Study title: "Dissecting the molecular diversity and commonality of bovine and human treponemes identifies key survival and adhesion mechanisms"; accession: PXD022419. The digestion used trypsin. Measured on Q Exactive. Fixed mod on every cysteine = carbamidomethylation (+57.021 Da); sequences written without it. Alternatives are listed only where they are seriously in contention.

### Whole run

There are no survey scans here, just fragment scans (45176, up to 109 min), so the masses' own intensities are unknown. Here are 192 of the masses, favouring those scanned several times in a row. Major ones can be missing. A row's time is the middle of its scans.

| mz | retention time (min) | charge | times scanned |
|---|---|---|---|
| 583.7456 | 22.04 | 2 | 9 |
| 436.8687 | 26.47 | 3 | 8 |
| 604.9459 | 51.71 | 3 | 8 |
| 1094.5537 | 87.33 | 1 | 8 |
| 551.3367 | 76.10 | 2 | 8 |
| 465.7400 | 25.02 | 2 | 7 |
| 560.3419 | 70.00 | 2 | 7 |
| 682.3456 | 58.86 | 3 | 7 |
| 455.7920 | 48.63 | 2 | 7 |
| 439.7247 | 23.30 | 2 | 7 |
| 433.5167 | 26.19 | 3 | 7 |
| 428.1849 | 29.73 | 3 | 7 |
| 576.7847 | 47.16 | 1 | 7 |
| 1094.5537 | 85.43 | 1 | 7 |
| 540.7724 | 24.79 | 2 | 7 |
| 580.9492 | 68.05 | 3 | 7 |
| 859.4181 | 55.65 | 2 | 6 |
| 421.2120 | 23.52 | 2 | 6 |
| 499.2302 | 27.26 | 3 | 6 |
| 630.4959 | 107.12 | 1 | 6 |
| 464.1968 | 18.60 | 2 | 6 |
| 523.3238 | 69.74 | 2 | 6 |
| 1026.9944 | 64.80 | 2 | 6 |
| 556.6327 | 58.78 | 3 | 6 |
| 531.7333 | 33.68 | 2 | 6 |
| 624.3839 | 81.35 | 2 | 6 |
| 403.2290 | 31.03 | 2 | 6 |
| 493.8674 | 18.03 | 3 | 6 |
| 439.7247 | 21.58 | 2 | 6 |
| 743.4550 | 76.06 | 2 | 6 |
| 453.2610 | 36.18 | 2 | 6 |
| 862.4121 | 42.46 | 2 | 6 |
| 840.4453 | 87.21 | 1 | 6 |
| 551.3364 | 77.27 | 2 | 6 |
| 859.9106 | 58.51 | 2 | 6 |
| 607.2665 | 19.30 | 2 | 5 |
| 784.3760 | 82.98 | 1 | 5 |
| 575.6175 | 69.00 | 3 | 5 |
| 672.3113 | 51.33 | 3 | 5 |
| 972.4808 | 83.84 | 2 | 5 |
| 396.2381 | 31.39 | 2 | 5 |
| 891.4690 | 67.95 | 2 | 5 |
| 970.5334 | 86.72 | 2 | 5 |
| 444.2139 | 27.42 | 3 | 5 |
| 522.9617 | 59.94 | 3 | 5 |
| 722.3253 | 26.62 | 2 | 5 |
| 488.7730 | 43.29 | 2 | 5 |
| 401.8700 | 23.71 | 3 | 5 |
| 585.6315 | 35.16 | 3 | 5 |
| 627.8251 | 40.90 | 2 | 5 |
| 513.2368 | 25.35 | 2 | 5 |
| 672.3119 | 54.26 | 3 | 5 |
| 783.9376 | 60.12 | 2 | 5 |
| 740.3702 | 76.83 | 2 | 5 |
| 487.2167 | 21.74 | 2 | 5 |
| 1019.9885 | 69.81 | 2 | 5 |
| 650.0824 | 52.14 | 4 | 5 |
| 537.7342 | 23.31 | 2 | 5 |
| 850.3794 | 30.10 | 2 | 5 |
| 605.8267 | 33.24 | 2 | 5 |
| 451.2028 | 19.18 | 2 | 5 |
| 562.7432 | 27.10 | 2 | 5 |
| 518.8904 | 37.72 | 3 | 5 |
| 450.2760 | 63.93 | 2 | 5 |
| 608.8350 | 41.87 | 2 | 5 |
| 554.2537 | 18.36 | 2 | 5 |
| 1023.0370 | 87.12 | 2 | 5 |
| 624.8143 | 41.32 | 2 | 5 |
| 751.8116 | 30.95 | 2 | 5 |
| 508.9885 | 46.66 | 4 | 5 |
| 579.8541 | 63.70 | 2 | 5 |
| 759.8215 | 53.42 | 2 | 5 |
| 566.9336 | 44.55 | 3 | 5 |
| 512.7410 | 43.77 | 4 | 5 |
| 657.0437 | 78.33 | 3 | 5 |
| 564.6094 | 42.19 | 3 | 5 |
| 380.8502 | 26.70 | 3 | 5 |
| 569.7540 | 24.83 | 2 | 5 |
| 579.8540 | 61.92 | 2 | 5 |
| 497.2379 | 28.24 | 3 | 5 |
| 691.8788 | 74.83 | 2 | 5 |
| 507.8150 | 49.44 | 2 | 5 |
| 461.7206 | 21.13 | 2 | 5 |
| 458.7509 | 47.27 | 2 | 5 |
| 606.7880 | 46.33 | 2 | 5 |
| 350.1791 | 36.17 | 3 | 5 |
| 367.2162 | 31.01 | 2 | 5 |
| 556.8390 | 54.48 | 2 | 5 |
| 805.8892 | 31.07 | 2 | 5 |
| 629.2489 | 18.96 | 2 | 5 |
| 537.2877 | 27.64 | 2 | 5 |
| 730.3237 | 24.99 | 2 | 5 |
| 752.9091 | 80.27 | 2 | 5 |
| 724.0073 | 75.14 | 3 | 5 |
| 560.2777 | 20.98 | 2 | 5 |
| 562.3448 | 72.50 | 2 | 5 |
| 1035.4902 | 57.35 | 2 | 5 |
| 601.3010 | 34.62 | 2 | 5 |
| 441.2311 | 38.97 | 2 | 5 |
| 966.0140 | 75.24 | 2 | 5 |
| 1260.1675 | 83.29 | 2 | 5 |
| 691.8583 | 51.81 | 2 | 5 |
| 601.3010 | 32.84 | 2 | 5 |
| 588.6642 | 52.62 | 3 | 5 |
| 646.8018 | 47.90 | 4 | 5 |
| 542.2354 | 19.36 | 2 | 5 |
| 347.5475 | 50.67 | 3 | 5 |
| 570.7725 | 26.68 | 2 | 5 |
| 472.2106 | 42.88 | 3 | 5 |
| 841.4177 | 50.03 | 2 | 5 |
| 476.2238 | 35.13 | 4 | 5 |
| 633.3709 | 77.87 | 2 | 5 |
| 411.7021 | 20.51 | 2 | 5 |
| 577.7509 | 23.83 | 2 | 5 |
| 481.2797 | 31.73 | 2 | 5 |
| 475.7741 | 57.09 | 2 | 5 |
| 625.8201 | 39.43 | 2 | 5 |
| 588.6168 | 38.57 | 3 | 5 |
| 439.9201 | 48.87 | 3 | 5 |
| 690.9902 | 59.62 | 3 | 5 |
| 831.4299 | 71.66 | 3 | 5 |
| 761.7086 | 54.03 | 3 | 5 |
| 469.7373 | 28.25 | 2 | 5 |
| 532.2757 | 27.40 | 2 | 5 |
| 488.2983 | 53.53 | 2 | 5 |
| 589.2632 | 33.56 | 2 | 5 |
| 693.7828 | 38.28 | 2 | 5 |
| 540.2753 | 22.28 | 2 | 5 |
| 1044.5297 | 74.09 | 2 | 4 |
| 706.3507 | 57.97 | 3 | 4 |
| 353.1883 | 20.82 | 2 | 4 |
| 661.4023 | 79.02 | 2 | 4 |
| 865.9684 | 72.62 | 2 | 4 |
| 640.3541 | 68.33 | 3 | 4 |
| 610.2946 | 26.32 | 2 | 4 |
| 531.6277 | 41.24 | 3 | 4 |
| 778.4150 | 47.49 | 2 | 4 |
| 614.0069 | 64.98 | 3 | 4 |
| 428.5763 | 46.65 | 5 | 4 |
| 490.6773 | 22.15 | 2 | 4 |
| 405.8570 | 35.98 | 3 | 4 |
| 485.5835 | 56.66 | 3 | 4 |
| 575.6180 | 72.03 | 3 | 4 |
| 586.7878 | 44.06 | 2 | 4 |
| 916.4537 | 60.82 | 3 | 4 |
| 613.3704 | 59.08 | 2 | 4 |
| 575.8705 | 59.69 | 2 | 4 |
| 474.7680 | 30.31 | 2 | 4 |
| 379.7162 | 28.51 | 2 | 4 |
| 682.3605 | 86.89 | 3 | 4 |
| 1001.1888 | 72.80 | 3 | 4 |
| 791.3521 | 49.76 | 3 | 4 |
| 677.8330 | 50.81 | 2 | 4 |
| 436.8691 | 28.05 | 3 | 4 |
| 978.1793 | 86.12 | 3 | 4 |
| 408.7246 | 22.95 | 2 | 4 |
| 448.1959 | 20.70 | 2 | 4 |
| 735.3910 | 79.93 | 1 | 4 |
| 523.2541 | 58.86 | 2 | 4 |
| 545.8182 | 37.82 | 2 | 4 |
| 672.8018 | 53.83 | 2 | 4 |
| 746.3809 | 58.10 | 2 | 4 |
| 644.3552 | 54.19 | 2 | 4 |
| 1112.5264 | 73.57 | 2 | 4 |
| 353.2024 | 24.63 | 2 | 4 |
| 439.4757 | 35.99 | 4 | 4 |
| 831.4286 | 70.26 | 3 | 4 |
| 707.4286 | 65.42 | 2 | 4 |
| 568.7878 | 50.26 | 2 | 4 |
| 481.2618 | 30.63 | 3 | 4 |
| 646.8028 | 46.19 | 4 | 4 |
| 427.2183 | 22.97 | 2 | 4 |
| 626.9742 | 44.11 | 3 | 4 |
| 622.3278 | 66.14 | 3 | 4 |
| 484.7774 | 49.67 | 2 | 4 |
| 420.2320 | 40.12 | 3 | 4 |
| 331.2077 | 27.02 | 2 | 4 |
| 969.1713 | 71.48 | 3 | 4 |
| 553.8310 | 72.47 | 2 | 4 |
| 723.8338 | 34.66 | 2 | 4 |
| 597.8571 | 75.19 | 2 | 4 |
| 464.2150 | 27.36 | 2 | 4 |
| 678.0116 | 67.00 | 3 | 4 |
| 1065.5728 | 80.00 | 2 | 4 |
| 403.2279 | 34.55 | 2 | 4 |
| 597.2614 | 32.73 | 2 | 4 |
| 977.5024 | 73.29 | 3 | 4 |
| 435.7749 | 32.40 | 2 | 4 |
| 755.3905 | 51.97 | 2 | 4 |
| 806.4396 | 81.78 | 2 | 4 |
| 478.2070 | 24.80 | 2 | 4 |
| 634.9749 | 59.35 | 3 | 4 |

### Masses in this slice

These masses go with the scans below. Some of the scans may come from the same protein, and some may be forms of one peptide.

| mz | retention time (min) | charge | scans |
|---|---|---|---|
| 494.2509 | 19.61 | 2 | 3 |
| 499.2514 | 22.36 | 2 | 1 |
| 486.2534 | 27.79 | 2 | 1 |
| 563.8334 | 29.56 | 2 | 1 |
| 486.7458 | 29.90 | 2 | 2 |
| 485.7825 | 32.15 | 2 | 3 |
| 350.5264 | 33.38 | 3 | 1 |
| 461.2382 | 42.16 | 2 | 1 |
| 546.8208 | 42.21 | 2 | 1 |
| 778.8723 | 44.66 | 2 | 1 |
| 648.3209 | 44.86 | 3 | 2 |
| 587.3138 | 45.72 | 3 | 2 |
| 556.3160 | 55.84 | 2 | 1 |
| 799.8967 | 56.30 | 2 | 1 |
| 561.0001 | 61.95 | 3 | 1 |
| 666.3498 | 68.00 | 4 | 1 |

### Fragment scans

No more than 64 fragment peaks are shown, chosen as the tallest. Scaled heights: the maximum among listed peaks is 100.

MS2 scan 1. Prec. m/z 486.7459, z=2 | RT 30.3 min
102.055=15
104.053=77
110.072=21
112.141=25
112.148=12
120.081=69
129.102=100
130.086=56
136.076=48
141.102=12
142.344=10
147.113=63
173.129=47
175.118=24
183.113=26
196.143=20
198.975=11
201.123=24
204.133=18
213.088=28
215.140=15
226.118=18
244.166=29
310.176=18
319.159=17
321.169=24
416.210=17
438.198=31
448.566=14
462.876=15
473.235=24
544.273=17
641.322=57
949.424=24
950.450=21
Proposed sequence: ISMPAGPN[+0.9840]GK
Match confidence: very high, 98%
Source protein: Large ribosomal subunit protein bL9 (rplI, S6A8J5, Treponema pedis)
Assignments:
* 147.113 = y1
* 204.133 = y2
* 319.159 = y3
* 416.210 = y4
* 473.235 = y5
* 544.273 = y6
* 641.322 = y7
* 321.169 = y7++
* 201.123 = b2
* 129.102 = y1-H2O
* 130.086 = y1-NH3
* 183.113 = b2-H2O
* 173.129 = a2
* 213.088 = int. PN[+0.9840]
* 226.118 = int. PAG
* 438.198 = int. PAGPN[+0.9840]
* 104.053 = imm M

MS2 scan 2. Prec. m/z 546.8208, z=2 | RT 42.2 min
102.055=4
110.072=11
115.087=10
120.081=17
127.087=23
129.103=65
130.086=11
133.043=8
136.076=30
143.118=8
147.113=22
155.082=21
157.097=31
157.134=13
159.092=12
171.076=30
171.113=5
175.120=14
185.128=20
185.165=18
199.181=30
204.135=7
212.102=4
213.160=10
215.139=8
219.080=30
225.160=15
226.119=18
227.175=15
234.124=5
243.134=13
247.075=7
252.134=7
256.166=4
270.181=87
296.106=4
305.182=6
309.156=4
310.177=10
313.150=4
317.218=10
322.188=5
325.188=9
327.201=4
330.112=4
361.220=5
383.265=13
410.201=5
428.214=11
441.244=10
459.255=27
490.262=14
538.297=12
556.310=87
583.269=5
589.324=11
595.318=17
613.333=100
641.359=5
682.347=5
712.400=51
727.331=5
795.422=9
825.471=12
Proposed sequence: IAILVSGEYK
Match confidence: high, 90%
Source protein: ATP-grasp domain-containing protein (TPE_2126, S5ZW83, Treponema pedis)
Assignments:
* 147.113 = y1
* 310.177 = y2
* 583.269 = y5
* 682.347 = y6
* 795.422 = y7
* 185.128 = b2
* 129.103 = y1-H2O
* 130.086 = y1-NH3
* 157.134 = a2
* 538.297 = precursor-NH3++
* 102.055 = imm E
* 136.076 = imm Y

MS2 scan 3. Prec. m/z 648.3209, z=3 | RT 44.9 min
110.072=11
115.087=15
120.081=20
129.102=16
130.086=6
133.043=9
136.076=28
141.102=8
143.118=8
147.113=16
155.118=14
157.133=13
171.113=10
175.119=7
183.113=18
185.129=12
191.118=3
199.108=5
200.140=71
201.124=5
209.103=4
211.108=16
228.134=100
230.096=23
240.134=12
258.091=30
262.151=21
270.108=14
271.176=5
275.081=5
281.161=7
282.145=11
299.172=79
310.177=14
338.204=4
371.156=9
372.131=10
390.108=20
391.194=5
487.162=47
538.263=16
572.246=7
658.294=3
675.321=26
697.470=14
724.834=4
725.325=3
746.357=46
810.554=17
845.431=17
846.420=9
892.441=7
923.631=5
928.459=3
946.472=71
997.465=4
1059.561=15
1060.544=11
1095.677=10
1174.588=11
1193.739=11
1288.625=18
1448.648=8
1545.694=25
Proposed sequence: NLAVPCNDITVAHFESR
Match confidence: very high, 99%
Source protein: Large ribosomal subunit protein bL9 (rplI, S6A8J5, Treponema pedis)
Assignments:
* 175.119 = y1
* 262.151 = y2
* 391.194 = y3
* 538.263 = y4
* 675.321 = y5
* 746.357 = y6
* 845.431 = y7
* 946.472 = y8
* 1059.561 = y9
* 1174.588 = y10
* 1288.625 = y11
* 1448.648 = y12
* 724.834 = y12++
* 228.134 = b2
* 299.172 = b3
* 658.294 = y5-NH3
* 928.459 = y8-H2O
* 211.108 = b2-NH3
* 281.161 = b3-H2O
* 282.145 = b3-NH3
* 200.140 = a2
* 271.176 = a3
* 143.118 = int. AV-CO
* 157.133 = int. LA-CO
* 171.113 = int. AV
* 183.113 = int. TV-H2O
* 185.129 = int. LA
* 201.124 = int. TV
* 209.103 = int. AH
* 230.096 = int. PC-CO
* 258.091 = int. PC
* 275.081 = int. CN
* 372.131 = int. PCN
* 390.108 = int. CND
* 487.162 = int. PCND
* 110.072 = imm H
* 120.081 = imm F
* 133.043 = imm C(cam)

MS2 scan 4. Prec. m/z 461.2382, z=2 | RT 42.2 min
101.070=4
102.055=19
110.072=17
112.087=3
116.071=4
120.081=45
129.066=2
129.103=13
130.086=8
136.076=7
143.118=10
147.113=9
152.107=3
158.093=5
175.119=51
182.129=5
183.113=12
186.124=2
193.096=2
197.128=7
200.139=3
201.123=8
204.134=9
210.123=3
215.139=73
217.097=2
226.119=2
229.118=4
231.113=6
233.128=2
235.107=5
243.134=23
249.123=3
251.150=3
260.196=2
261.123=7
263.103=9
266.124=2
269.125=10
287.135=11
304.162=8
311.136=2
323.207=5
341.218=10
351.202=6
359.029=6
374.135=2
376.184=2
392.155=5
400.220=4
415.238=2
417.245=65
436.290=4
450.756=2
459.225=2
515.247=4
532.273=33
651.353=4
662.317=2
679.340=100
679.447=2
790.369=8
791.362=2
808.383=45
Proposed sequence: LEFDIER
Match confidence: very high, 99%
Source protein: Large ribosomal subunit protein bL9 (rplI, S6A8J5, Treponema pedis)
Assignments:
* 175.119 = y1
* 304.162 = y2
* 417.245 = y3
* 532.273 = y4
* 679.340 = y5
* 808.383 = y6
* 243.134 = b2
* 158.093 = y1-NH3
* 287.135 = y2-NH3
* 400.220 = y3-NH3
* 515.247 = y4-NH3
* 662.317 = y5-NH3
* 790.369 = y6-H2O
* 791.362 = y6-NH3
* 215.139 = a2
* 201.123 = int. DI-CO
* 229.118 = int. DI
* 235.107 = int. FD-CO
* 263.103 = int. FD
* 376.184 = int. FDI
* 102.055 = imm E
* 112.087 = imm R-NH3
* 120.081 = imm F

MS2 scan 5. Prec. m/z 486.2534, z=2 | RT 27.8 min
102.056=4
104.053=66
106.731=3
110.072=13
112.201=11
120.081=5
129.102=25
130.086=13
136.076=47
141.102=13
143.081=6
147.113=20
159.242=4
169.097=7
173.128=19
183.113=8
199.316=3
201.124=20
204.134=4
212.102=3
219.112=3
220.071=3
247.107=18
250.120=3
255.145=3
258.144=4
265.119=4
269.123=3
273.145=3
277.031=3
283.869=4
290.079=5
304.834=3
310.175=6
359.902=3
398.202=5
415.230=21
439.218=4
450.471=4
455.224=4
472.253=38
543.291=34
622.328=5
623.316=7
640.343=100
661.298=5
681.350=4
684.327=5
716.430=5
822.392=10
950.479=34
Relative to scan 1, the neutral mass is about 0.99 Da lighter. Shared peaks include that scan's b2, y1 and y2. Shifted by that mass: that scan's y4 to 415.230, y5 to 472.253, y6 to 543.291, y7 to 640.343.
Proposed sequence: ISMPAGPNGK
Match confidence: very high, 99%
Source protein: Large ribosomal subunit protein bL9 (rplI, S6A8J5, Treponema pedis)
Assignments:
* 147.113 = y1
* 204.134 = y2
* 415.230 = y4
* 472.253 = y5
* 543.291 = y6
* 640.343 = y7
* 201.124 = b2
* 129.102 = y1-H2O
* 130.086 = y1-NH3
* 398.202 = y4-NH3
* 455.224 = y5-NH3
* 623.316 = y7-NH3
* 183.113 = b2-H2O
* 173.128 = a2
* 141.102 = int. PA-CO
* 169.097 = int. PA
* 212.102 = int. PN
* 269.123 = int. GPN
* 104.053 = imm M

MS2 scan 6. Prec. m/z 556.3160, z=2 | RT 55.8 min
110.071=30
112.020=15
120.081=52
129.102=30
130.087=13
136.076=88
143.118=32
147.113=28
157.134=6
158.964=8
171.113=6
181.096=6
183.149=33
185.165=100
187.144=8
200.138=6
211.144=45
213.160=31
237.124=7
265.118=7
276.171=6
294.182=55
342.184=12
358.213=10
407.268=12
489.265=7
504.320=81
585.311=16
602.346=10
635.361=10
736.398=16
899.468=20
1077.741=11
Proposed sequence: VLYTMPLFK
Match confidence: very high, 99%
Source protein: Apolipoprotein N-acyltransferase (lnt, S5ZNK4, Treponema pedis)
Assignments:
* 147.113 = y1
* 294.182 = y2
* 407.268 = y3
* 504.320 = y4
* 635.361 = y5
* 899.468 = y7
* 213.160 = b2
* 129.102 = y1-H2O
* 130.087 = y1-NH3
* 276.171 = y2-H2O
* 358.213 = b3-H2O
* 185.165 = a2
* 183.149 = int. PL-CO
* 211.144 = int. PL
* 237.124 = int. YT-CO
* 265.118 = int. YT
* 342.184 = int. MPL
* 120.081 = imm F
* 136.076 = imm Y

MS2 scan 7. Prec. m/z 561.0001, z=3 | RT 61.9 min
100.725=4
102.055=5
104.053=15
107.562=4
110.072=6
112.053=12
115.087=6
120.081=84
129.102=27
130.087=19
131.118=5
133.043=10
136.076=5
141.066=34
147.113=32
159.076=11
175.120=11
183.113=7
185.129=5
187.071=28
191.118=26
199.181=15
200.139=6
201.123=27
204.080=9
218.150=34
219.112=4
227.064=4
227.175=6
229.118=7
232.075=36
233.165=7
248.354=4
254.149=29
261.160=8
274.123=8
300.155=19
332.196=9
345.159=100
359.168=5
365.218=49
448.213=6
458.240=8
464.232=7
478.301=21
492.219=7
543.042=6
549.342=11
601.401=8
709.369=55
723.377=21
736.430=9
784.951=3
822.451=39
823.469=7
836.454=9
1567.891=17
Proposed sequence: KFTLKQIFVPNFAK
Match confidence: low, 60%
Source protein: Putative membrane protein YczE (HNP76_002529, A0A7W8LN88, Treponema ruminis), if the peptide is right
Assignments:
* 147.113 = y1
* 218.150 = y2
* 365.218 = y3
* 183.113 = y3++
* 822.451 = y7
* 129.102 = y1-H2O
* 130.087 = y1-NH3
* 200.139 = y2-H2O
* 201.123 = y2-NH3
* 458.240 = int. FVPN
* 120.081 = imm F
Probably co-isolated: ADILCALFAK [z=2] - b2 187.071, b3 300.155, y4 478.301, y5 549.342, y6 709.369

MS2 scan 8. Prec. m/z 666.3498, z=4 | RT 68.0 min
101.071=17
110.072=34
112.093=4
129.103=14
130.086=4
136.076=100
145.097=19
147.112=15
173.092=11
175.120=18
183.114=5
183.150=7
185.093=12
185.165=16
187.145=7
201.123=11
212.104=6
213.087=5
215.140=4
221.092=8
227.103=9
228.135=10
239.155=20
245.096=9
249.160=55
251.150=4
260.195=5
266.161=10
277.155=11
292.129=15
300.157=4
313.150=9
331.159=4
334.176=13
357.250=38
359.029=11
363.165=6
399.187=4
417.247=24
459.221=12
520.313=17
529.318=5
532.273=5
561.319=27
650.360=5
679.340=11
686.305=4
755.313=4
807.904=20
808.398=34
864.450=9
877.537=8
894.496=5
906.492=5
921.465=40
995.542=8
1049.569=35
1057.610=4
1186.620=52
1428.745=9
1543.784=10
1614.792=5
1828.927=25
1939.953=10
Relative to scan 4, the neutral mass is about 1740.91 Da heavier. The peaks in common include that scan's y1, y3, y4, y5 and y6.
Proposed sequence: LYGAVTTQTIADELHKLEFDIER
Match confidence: very high, 99%
Source protein: Large ribosomal subunit protein bL9 (rplI, S6A8J5, Treponema pedis)
Assignments:
* 175.120 = y1
* 417.247 = y3
* 532.273 = y4
* 679.340 = y5
* 808.398 = y6
* 921.465 = y7
* 1049.569 = y8
* 1186.620 = y9
* 650.360 = y10++
* 1428.745 = y11
* 1543.784 = y12
* 1614.792 = y13
* 807.904 = y13++
* 864.450 = y14++
* 1828.927 = y15
* 277.155 = b2
* 334.176 = b3
* 1939.953 = y16-NH3
* 249.160 = a2
* 183.114 = int. VT-H2O
* 187.145 = int. TI-CO
* 201.123 = int. VT
* 215.140 = int. TI
* 221.092 = int. YG
* 228.135 = int. GAV
* 251.150 = int. LH
* 266.161 = int. HK
* 292.129 = int. YGA
* 300.157 = int. IAD
* 313.150 = int. TTQ-H2O
* 331.159 = int. TTQ
* 101.071 = imm Q
* 110.072 = imm H
* 136.076 = imm Y

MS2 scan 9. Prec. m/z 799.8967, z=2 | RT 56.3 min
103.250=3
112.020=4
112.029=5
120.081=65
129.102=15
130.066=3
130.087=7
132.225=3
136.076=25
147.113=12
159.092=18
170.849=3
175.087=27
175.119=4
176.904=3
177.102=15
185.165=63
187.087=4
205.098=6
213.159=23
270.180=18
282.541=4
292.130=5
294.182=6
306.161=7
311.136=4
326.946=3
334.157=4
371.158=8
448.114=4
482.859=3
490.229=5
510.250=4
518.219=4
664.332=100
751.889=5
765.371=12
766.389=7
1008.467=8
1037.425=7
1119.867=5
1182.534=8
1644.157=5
Proposed sequence: LVGFSSGWTPGSEFK
Match confidence: very high, 99%
Source protein: Apolipoprotein N-acyltransferase (lnt, S5ZNK4, Treponema pedis)
Assignments:
* 147.113 = y1
* 294.182 = y2
* 510.250 = y4
* 664.332 = y6
* 765.371 = y7
* 1008.467 = y9
* 1182.534 = y11
* 213.159 = b2
* 270.180 = b3
* 129.102 = y1-H2O
* 130.087 = y1-NH3
* 185.165 = a2
* 177.102 = int. GF-CO
* 205.098 = int. GF
* 292.130 = int. GFS
* 371.158 = int. PGSE
* 518.219 = int. PGSEF
* 120.081 = imm F
* 159.092 = imm W

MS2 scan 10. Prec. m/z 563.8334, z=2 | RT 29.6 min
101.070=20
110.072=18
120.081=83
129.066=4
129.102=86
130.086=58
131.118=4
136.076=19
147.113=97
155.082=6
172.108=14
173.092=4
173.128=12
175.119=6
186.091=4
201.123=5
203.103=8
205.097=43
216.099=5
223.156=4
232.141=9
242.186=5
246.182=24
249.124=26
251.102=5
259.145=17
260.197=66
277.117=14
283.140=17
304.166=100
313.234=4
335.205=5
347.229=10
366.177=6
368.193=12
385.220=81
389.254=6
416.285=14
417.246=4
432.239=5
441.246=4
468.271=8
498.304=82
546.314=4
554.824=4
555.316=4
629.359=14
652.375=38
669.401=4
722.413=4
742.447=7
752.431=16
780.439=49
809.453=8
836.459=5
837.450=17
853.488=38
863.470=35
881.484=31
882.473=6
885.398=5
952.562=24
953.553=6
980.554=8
Proposed sequence: RIDIPGQTVK
Match confidence: very high, 99%
Source protein: Large ribosomal subunit protein bL9 (rplI, S6A8J5, Treponema pedis)
Assignments:
* 147.113 = y1
* 246.182 = y2
* 347.229 = y3
* 629.359 = y6
* 742.447 = y7
* 385.220 = b3
* 498.304 = b4
* 652.375 = b6
* 780.439 = b7
* 881.484 = b8
* 441.246 = b8++
* 980.554 = b9
* 129.102 = y1-H2O
* 130.086 = y1-NH3
* 368.193 = b3-NH3
* 863.470 = b8-H2O
* 432.239 = b8-H2O++
* 853.488 = a8
* 952.562 = a9
* 554.824 = precursor-H2O++
* 555.316 = precursor-NH3++
* 155.082 = int. PG
* 173.128 = int. TV-CO
* 201.123 = int. TV
* 283.140 = int. PGQ
* 101.070 = imm Q

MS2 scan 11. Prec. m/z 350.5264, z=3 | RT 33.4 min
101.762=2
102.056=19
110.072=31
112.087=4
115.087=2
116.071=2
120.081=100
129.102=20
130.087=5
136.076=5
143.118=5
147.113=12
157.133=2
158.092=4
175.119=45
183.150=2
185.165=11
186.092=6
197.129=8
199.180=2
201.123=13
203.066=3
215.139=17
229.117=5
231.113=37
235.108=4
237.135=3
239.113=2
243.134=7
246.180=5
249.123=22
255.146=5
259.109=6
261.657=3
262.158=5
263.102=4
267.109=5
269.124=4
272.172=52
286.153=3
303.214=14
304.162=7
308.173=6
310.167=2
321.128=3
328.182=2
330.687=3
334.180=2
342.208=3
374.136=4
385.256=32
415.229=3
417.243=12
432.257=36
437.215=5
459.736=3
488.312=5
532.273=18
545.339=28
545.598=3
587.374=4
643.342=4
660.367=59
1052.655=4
Relative to scan 4, this peptide measures about 128.10 Da heavier. Shared peaks include scan 4's b2. Moved by the same mass: that scan's y1 to 303.214 (y2 here), y2 to 432.257 (y3 here), y3 to 545.339 (y4 here), y4 to 660.367 (y5 here).
Proposed sequence: LEFDIERK
Match confidence: very high, 99%
Source protein: Large ribosomal subunit protein bL9 (rplI, S6A8J5, Treponema pedis)
Assignments:
* 147.113 = y1
* 303.214 = y2
* 432.257 = y3
* 545.339 = y4
* 660.367 = y5
* 330.687 = y5++
* 243.134 = b2
* 129.102 = y1-H2O
* 130.087 = y1-NH3
* 415.229 = y3-NH3
* 643.342 = y5-NH3
* 459.736 = y7-H2O++
* 215.139 = a2
* 102.056 = imm E
* 112.087 = imm R-NH3
* 120.081 = imm F

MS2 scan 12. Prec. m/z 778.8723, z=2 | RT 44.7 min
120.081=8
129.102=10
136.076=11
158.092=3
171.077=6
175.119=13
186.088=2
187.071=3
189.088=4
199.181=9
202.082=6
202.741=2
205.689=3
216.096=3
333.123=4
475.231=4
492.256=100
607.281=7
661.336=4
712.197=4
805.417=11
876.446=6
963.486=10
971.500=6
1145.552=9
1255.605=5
Proposed sequence: STNSGFSAVVDPYGR
Match confidence: very high, 99%
Source protein: Apolipoprotein N-acyltransferase (lnt, S5ZNK4, Treponema pedis)
Assignments:
* 175.119 = y1
* 492.256 = y4
* 607.281 = y5
* 805.417 = y7
* 876.446 = y8
* 963.486 = y9
* 189.088 = b2
* 158.092 = y1-NH3
* 475.231 = y4-NH3
* 171.077 = b2-H2O
* 202.082 = int. NS
* 216.096 = int. TN
* 120.081 = imm F
* 136.076 = imm Y

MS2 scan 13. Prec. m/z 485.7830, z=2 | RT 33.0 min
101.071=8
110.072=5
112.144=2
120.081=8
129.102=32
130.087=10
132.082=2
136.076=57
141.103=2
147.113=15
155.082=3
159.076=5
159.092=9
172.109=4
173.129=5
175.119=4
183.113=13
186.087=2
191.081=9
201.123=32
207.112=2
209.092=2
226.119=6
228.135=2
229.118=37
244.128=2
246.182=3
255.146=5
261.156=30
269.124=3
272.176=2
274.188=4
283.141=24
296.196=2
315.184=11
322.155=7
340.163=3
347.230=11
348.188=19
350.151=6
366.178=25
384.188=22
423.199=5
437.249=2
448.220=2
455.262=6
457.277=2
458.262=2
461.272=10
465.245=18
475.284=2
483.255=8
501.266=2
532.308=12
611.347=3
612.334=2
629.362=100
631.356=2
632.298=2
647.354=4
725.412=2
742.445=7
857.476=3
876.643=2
Against scan 10, the neutral mass is about 156.10 Da lighter. The peaks in common include that scan's y1, y2, y3, y6 and y7. Moved by the same mass: scan 10's b3 to 229.118 (b2 here).
Proposed sequence: IDIPGQTVK
Match confidence: very high, 99%
Source protein: Large ribosomal subunit protein bL9 (rplI, S6A8J5, Treponema pedis)
Assignments:
* 147.113 = y1
* 246.182 = y2
* 347.230 = y3
* 475.284 = y4
* 532.308 = y5
* 629.362 = y6
* 315.184 = y6++
* 742.445 = y7
* 857.476 = y8
* 229.118 = b2
* 129.102 = y1-H2O
* 130.087 = y1-NH3
* 457.277 = y4-H2O
* 458.262 = y4-NH3
* 611.347 = y6-H2O
* 612.334 = y6-NH3
* 725.412 = y7-NH3
* 201.123 = a2
* 283.141 = int. PGQ
* 384.188 = int. PGQT
* 483.255 = int. PGQTV
* 101.071 = imm Q

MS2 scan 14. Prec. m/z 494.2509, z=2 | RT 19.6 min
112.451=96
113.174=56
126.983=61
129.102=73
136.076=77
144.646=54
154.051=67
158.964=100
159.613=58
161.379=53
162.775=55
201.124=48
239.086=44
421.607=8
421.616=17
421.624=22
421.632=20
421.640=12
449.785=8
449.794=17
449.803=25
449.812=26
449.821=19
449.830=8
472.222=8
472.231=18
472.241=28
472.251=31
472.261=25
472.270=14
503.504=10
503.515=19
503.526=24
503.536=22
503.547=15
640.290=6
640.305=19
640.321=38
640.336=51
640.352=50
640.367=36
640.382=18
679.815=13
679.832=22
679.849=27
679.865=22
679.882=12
Against scan 5, the neutral mass is about 16.00 Da heavier. Recurring here: that scan's b2, y5 and y7.
Proposed sequence: ISM[+15.9949]PAGPNGK
Match confidence: high, 90%
Source protein: Large ribosomal subunit protein bL9 (rplI, S6A8J5, Treponema pedis)
Assignments:
* 472.251 = y5
* 640.336 = y7
* 201.124 = b2
* 129.102 = y1-H2O

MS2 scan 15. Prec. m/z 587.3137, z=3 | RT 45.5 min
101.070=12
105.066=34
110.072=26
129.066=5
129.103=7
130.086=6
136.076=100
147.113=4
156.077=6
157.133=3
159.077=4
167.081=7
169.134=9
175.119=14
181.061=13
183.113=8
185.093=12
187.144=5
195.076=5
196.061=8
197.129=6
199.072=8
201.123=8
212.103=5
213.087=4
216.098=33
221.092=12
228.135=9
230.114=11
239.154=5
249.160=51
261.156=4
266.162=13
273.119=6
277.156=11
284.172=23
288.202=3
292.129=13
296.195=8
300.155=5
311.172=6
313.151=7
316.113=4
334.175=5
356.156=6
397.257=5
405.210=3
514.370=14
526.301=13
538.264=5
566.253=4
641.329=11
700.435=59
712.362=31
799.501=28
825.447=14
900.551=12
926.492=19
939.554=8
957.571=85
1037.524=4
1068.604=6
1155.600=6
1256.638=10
Against scan 8, the neutral mass is about 902.45 Da lighter. Recurring here: scan 8's b2 and b3. Moved by the same mass: scan 8's y8 to 147.113 (y1 here), y9 to 284.172 (y2 here), y11 to 526.301 (y4 here), y12 to 641.329 (y5 here), y15 to 926.492 (y8 here).
Proposed sequence: LYGAVTTQTIADELHK
Match confidence: very high, 99%
Source protein: Large ribosomal subunit protein bL9 (rplI, S6A8J5, Treponema pedis)
Assignments:
* 147.113 = y1
* 284.172 = y2
* 397.257 = y3
* 526.301 = y4
* 641.329 = y5
* 712.362 = y6
* 825.447 = y7
* 926.492 = y8
* 1155.600 = y10
* 1256.638 = y11
* 277.156 = b2
* 334.175 = b3
* 405.210 = b4
* 129.103 = y1-H2O
* 130.086 = y1-NH3
* 266.162 = y2-H2O
* 1037.524 = y9-NH3
* 249.160 = a2
* 228.135 = int. GAV
* 292.129 = int. YGA
* 300.155 = int. IAD
* 316.113 = int. ADE
* 101.070 = imm Q
* 110.072 = imm H
* 136.076 = imm Y
Probably co-isolated: SQGTVGELLLR [z=2] - y1 175.119, b2 216.098, b3 273.119, y2 288.202, y4 514.370, y6 700.435, y7 799.501, y8 900.551, y9 957.571

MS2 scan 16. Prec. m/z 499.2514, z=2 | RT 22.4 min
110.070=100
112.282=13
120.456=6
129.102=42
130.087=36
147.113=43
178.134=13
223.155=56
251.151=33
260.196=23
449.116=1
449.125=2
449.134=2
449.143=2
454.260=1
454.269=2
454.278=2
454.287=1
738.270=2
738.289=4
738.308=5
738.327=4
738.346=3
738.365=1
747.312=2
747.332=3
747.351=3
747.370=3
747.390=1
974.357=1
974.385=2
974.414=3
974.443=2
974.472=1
Proposed sequence: unassigned

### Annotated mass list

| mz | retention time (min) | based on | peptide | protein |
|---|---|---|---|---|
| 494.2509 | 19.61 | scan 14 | ISM[+15.9949]PAGPNGK | rplI |
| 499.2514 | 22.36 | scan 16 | unknown | - |
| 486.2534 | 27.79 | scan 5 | ISMPAGPNGK | rplI |
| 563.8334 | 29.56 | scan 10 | RIDIPGQTVK | rplI |
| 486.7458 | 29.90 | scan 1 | ISMPAGPN[+0.9840]GK | rplI |
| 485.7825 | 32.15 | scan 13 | IDIPGQTVK | rplI |
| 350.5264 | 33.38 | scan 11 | LEFDIERK | rplI |
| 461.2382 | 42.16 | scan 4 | LEFDIER | rplI |
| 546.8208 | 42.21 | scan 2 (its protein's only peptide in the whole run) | IAILVSGEYK | ATP-grasp domain-containing protein (S5ZW83) (rests on one peptide) |
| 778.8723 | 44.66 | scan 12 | STNSGFSAVVDPYGR | lnt |
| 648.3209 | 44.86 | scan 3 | NLAVPCNDITVAHFESR | rplI |
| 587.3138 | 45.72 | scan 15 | LYGAVTTQTIADELHK | rplI |
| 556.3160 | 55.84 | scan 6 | VLYTMPLFK | lnt |
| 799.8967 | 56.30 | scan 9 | LVGFSSGWTPGSEFK | lnt |
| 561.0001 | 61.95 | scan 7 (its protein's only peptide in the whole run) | KFTLKQIFVPNFAK (uncertain) | Putative membrane protein YczE (A0A7W8LN88), if the peptide is right (rests on one peptide) |
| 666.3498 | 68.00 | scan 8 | LYGAVTTQTIADELHKLEFDIER | rplI |

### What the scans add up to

- Scans 1, 3, 4, 5, 8, 10, 11, 13, 14 and 15: 8 peptides of Large ribosomal subunit protein bL9 (rplI, S6A8J5, Treponema pedis). These scans cover residues 34-50 and 79-122 of its 195 residues.
- Scans 6, 9 and 12: 3 peptides of Apolipoprotein N-acyltransferase (lnt, S5ZNK4, Treponema pedis). These scans cover residues 364-378 and 453-476 of its 561 residues.